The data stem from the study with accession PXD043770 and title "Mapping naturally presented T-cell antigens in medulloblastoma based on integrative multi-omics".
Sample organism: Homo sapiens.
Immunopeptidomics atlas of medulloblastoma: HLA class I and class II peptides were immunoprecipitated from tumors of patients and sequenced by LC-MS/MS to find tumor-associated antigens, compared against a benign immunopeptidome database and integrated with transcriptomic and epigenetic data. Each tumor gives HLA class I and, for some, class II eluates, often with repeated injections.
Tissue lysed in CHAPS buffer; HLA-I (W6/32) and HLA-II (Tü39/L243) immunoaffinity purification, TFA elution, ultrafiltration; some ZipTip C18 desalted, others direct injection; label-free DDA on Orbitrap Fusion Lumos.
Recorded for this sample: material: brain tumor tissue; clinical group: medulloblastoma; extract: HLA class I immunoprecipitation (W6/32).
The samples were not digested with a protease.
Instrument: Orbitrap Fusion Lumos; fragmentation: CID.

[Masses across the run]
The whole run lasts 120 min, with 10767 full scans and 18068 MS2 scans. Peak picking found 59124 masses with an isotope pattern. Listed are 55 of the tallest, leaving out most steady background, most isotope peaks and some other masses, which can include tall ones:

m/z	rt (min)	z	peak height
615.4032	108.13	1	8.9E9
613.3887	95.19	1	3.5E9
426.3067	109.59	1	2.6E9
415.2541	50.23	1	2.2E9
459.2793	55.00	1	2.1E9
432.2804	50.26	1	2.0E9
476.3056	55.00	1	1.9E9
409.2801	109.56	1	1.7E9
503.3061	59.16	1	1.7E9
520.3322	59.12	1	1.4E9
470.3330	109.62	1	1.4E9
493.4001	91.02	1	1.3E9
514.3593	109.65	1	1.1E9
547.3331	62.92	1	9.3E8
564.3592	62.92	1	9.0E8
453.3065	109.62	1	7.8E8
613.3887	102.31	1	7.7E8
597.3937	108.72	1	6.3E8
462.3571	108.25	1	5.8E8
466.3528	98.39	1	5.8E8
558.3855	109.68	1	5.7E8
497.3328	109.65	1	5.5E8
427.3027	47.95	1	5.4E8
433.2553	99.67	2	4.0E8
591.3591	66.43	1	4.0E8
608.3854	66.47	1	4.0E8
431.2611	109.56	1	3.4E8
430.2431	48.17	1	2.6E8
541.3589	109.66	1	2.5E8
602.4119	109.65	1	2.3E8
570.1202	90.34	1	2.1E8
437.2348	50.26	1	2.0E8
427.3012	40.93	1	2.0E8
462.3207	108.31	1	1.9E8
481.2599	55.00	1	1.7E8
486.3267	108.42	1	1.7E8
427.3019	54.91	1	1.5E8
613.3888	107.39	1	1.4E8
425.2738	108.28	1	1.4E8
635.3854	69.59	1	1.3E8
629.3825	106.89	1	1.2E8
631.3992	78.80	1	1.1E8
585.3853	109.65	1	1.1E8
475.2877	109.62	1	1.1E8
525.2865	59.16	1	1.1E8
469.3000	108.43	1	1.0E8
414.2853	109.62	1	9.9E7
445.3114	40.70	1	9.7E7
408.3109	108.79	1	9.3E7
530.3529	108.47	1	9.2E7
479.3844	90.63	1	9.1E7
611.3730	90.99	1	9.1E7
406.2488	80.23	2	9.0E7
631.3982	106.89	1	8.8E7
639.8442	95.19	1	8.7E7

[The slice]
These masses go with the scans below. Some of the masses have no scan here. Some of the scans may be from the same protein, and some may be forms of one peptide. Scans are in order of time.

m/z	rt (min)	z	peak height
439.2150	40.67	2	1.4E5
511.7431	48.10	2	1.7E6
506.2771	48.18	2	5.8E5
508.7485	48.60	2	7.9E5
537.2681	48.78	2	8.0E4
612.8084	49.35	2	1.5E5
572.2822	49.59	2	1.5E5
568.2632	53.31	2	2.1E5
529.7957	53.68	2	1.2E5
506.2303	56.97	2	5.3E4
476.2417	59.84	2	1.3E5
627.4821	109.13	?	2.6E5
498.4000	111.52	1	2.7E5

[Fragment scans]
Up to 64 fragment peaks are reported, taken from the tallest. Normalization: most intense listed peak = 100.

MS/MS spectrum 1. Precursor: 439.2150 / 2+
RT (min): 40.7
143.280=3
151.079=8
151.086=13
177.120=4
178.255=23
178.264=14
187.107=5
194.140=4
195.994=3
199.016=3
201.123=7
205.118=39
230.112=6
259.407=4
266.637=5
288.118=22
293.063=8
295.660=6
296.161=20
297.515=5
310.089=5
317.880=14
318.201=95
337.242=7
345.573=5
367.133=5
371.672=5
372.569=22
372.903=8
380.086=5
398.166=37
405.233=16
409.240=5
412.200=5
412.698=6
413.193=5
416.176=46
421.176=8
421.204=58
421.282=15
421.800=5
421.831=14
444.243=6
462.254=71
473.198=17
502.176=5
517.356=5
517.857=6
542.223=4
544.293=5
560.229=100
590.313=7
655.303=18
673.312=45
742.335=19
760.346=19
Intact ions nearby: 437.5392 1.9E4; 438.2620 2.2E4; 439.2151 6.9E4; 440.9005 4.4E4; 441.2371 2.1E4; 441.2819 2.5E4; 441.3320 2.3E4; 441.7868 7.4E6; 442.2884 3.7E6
Putative peptide: GETQGSLSV
Probability: 99%
Peak annotations:
y2 205.118
y3 318.201
y4 405.233
y5 462.254
y6 590.313
b3 288.118
b4 416.176
b5 473.198
b6 560.229
b7 673.312
b8 760.346
y2-H2O 187.107
y5-H2O 444.243
b4-H2O 398.166
b6-H2O 542.223
b7-H2O 655.303
b8-H2O 742.335
internal SL 201.123
internal TQ 230.112

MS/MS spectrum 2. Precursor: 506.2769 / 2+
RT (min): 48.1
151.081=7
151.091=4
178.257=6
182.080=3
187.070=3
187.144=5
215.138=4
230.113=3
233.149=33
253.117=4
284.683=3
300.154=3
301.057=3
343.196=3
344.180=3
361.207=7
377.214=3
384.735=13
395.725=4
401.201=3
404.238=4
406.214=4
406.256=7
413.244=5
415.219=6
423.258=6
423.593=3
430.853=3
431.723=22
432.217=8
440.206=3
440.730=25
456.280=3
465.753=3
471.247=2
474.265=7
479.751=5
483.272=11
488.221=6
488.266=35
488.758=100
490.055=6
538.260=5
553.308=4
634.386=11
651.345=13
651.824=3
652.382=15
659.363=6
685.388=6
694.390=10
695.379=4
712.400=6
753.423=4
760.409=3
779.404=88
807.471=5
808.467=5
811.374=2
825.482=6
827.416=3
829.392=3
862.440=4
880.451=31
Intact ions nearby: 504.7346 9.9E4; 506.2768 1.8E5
Putative peptide: GEITHLQTI
Probability: 99%
Peak annotations:
y2 233.149
y3 361.207
y6 712.400
y7 825.482
y7(2+) 413.244
b2 187.070
b3 300.154
b4 401.201
b5 538.260
b6 651.345
b7 779.404
b8 880.451
b8(2+) 440.730
y2-H2O 215.138
y3-H2O 343.196
y3-NH3 344.180
y4-H2O 456.280
y6-H2O 694.390
y7-H2O 807.471
y7-H2O(2+) 404.238
b8-H2O 862.440
b8-H2O(2+) 431.723
b8-NH3(2+) 432.217
internal QT 230.113
y7-H2O 13C 808.467

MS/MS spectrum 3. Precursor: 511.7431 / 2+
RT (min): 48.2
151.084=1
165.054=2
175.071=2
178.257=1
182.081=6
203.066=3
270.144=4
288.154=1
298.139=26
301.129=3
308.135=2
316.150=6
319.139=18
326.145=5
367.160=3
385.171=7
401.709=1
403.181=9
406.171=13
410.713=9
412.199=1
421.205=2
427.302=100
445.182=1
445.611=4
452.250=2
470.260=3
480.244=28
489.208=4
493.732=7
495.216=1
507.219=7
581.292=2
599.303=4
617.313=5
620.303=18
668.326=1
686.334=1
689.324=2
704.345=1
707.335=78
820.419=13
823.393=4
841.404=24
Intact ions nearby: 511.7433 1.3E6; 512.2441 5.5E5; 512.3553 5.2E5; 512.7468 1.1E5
Putative peptide: DSISITSHY
Probability: 99%
Peak annotations:
y1 182.081
y2 319.139
y3 406.171
y4 507.219
y5 620.303
y6 707.335
y7 820.419
y7(2+) 410.713
b2 203.066
b3 316.150
b4 403.181
b6 617.313
b7 704.345
b8 841.404
b8(2+) 421.205
y2-H2O 301.129
y4-H2O 489.208
y6-H2O 689.324
y7-H2O(2+) 401.709
b3-H2O 298.139
b4-H2O 385.171
b6-H2O 599.303
b7-H2O 686.334
b8-H2O 823.393
b8-H2O(2+) 412.199
a2 175.071
a3 288.154
internal TSH-H2O 308.135
internal TSH 326.145

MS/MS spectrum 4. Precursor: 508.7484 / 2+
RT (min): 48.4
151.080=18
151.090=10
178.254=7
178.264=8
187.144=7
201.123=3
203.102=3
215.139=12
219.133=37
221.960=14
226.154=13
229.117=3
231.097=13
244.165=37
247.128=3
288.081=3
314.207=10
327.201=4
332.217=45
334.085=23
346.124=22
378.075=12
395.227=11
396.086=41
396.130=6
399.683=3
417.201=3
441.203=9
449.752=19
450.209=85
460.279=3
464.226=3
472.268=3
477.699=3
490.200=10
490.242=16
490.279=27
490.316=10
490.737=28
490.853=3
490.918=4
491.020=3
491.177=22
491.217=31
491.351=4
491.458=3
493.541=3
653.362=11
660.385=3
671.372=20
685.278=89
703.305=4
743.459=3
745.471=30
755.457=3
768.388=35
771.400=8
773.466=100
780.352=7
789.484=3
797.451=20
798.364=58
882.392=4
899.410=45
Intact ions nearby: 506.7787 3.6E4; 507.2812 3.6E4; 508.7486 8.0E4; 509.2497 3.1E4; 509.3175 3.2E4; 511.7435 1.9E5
Putative peptide: TEDPNQLTV
Probability: 99%
Peak annotations:
y2 219.133
y3 332.217
y4 460.279
y6 671.372
b2 231.097
b3 346.124
b6 685.278
b7 798.364
b8 899.410
y2-H2O 201.123
y3-H2O 314.207
y6-H2O 653.362
y7-H2O 768.388
b7-H2O 780.352
a2 203.102

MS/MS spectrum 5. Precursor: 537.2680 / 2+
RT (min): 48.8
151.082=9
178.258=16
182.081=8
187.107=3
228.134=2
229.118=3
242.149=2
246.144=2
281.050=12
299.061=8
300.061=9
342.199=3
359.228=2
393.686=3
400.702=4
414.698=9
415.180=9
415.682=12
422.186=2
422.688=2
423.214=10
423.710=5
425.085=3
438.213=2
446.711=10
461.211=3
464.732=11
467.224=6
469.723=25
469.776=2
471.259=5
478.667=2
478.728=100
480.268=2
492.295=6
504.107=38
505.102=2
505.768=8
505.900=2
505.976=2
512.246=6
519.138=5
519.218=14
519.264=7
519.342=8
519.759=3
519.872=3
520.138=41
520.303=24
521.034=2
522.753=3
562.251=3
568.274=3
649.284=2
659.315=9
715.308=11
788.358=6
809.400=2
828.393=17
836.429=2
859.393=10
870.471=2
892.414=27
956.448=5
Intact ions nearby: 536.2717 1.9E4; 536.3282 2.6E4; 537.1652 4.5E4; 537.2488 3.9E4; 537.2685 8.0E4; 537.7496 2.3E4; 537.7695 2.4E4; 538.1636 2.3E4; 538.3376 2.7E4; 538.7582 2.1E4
Putative peptide: SEHLTM(ox)LQV
Probability: 99%
Peak annotations:
y2 246.144
y3 359.228
b4 467.224
b5 568.274
b6 715.308
b7 828.393
b7(2+) 414.698
b8 956.448
b8(2+) 478.728
y2-H2O 228.134
y2-NH3 229.118
y3-NH3 342.199
b8-H2O(2+) 469.723
Another precursor seems to contribute: DVAEFSSRY (2+), giving y1 182.081, b4 415.180, y4 512.246, b5 562.251, b6 649.284, y5 659.315, y6 788.358, y7 859.393, b8 892.414

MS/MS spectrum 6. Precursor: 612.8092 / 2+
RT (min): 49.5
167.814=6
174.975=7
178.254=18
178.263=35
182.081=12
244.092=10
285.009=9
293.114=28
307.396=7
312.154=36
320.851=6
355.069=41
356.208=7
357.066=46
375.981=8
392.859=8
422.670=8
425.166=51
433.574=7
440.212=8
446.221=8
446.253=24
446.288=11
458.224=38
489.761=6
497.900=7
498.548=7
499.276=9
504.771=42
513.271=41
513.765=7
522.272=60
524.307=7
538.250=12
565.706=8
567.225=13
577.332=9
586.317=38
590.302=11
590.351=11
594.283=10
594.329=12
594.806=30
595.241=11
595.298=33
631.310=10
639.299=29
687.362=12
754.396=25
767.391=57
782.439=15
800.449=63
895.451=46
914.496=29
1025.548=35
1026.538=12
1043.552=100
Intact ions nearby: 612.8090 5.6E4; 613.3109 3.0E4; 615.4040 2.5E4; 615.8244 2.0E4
Putative peptide: DTIQKTINEY
Probability: 99%
Peak annotations:
y1 182.081
y3 425.166
y4 538.250
y5 639.299
y6 767.391
y7 895.451
y8(2+) 504.771
b4 458.224
b5 586.317
b6 687.362
b7 800.449
b8 914.496
b9(2+) 522.272
y2-H2O 293.114
b3-H2O 312.154
b4-H2O 440.212
b7-H2O 782.439
b9-H2O(2+) 513.271
internal NE 244.092

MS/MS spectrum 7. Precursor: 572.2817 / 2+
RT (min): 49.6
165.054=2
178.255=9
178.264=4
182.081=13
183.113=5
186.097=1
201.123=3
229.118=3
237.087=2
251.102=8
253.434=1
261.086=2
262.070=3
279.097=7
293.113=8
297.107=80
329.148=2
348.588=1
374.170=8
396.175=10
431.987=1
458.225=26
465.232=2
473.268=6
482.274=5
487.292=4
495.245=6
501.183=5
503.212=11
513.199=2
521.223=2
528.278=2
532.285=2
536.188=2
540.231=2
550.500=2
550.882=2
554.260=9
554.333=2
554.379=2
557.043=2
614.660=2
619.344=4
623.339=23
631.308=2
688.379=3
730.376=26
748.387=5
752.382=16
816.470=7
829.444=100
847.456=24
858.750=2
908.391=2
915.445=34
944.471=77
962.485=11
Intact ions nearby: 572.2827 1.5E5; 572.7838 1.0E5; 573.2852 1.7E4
Putative peptide: EVYEKVVDY
Probability: 99%
Peak annotations:
y1 182.081
y2 297.107
y3 396.175
y4 495.245
y5 623.339
y6 752.382
y7 915.445
y7(2+) 458.225
b2 229.118
b4 521.223
b6 748.387
b7 847.456
b8 962.485
y2-H2O 279.097
b3-H2O 374.170
b4-H2O 503.212
b5-H2O 631.308
b6-H2O 730.376
b7-H2O 829.444
b8-H2O 944.471
a2 201.123
internal YE 293.113

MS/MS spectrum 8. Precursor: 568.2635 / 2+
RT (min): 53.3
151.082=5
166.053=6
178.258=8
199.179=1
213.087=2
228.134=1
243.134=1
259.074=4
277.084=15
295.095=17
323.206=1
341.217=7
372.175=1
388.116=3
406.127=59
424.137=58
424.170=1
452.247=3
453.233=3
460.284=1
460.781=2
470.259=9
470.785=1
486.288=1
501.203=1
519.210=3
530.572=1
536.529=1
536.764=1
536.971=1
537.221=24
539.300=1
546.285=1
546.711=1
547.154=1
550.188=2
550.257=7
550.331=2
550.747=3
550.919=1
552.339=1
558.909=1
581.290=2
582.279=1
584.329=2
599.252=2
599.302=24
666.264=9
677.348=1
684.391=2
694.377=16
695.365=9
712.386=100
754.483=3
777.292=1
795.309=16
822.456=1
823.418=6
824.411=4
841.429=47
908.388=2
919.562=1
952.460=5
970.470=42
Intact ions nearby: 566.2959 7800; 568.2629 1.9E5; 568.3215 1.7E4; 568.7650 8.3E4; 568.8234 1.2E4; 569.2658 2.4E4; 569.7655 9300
Putative peptide: QVIEEIEEM(ox)
Probability: 99%
Peak annotations:
y1 166.053
y2 295.095
y3 424.137
y4 537.221
y5 666.264
y6 795.309
y7 908.388
b2 228.134
b3 341.217
b4 470.259
b5 599.302
b6 712.386
b7 841.429
b8 970.470
y2-H2O 277.084
y3-H2O 406.127
y4-H2O 519.210
y6-H2O 777.292
b3-H2O 323.206
b4-H2O 452.247
b4-NH3 453.233
b5-H2O 581.290
b5-NH3 582.279
b6-H2O 694.377
b6-NH3 695.365
b7-H2O 823.418
b8-H2O 952.460
a6 684.391
internal IE 243.134
internal IEE 372.175

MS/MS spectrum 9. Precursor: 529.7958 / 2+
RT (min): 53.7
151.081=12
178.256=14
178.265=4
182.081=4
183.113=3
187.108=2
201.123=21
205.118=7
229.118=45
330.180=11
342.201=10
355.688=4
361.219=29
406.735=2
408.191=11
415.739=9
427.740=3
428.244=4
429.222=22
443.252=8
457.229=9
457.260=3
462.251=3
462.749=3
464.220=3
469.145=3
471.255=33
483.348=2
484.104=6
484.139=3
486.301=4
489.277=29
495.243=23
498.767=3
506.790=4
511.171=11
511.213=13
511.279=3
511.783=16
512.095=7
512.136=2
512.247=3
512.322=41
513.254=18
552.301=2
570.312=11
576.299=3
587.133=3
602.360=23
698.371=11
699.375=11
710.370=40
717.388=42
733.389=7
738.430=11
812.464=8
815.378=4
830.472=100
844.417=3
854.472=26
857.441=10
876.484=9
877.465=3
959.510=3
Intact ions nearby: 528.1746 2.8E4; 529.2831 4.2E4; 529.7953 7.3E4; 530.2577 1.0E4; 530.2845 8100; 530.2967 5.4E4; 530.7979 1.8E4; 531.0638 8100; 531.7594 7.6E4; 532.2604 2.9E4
Putative peptide: VELDLQRSV
Probability: 99%
Peak annotations:
y2 205.118
y3 361.219
y4 489.277
y5 602.360
y6 717.388
y7 830.472
y7(2+) 415.739
y8 959.510
b2 229.118
b3 342.201
b4 457.229
b5 570.312
b6 698.371
b7 854.472
b7(2+) 427.740
b8(2+) 471.255
y2-H2O 187.108
y6-H2O 699.375
y7-H2O 812.464
y7-H2O(2+) 406.735
b5-H2O 552.301
b8-H2O(2+) 462.251
a2 201.123
b8-H2O(2+) 13C 462.749

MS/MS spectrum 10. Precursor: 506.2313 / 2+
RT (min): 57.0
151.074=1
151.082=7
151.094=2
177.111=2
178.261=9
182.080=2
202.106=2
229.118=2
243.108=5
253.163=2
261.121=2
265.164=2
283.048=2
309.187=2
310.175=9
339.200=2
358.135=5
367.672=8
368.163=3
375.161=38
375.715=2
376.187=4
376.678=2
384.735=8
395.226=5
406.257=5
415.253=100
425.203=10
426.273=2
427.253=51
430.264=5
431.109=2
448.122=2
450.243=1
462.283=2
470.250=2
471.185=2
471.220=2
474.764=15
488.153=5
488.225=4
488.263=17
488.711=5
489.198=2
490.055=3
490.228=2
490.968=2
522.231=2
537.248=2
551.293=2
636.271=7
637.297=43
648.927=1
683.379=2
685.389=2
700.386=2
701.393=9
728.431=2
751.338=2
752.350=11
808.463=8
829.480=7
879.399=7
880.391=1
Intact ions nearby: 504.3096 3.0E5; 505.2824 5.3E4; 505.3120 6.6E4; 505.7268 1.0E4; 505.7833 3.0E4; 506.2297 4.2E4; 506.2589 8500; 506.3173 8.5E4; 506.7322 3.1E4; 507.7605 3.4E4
Putative peptide: VEFGGFNQN
Probability: 99%
Peak annotations:
y2 261.121
y3 375.161
y4 522.231
y6 636.271
b2 229.118
b3 376.187
b5 490.228
b6 637.297
b7 751.338
b8 879.399
y2-H2O 243.108
y3-NH3 358.135

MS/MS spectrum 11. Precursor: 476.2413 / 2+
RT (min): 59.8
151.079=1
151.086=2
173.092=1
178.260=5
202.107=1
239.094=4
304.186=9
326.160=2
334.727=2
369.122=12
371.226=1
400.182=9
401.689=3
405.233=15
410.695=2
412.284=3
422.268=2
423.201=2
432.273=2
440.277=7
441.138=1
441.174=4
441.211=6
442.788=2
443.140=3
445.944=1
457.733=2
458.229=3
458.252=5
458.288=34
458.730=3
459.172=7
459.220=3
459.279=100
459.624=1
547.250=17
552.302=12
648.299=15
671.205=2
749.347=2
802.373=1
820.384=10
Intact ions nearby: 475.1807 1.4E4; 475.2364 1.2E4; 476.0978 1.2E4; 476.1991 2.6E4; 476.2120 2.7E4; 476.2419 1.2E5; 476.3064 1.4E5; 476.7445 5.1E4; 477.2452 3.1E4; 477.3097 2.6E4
Putative peptide: AEAQFTTAL
Probability: 99%
Peak annotations:
y3 304.186
y4 405.233
y5 552.302
b4 400.182
b5 547.250
b6 648.299
b7 749.347
b8 820.384
b8-H2O 802.373
a2 173.092

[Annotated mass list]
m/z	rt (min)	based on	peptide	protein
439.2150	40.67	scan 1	GETQGSLSV	BICD2
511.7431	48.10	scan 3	DSISITSHY	FKBP9
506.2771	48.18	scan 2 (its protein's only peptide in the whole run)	GEITHLQTI	MTSS1 (rests on one peptide)
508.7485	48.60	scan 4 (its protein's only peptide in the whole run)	TEDPNQLTV	NFE2L2 (rests on one peptide)
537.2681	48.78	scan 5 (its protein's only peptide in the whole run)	SEHLTM(ox)LQV	CMIP (rests on one peptide)
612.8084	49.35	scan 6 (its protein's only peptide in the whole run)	DTIQKTINEY	CC2D2A (rests on one peptide)
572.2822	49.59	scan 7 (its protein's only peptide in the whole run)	EVYEKVVDY	ZNF292 (rests on one peptide)
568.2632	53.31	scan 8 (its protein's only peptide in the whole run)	QVIEEIEEM(ox)	FEZ1 (or a close relative) (rests on one peptide)
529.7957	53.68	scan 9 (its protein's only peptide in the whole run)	VELDLQRSV	PIK3R6 (rests on one peptide)
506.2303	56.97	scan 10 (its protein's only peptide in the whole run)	VEFGGFNQN	KDM4A (rests on one peptide)
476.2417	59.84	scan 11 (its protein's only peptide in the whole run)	AEAQFTTAL	MAU2 (rests on one peptide)
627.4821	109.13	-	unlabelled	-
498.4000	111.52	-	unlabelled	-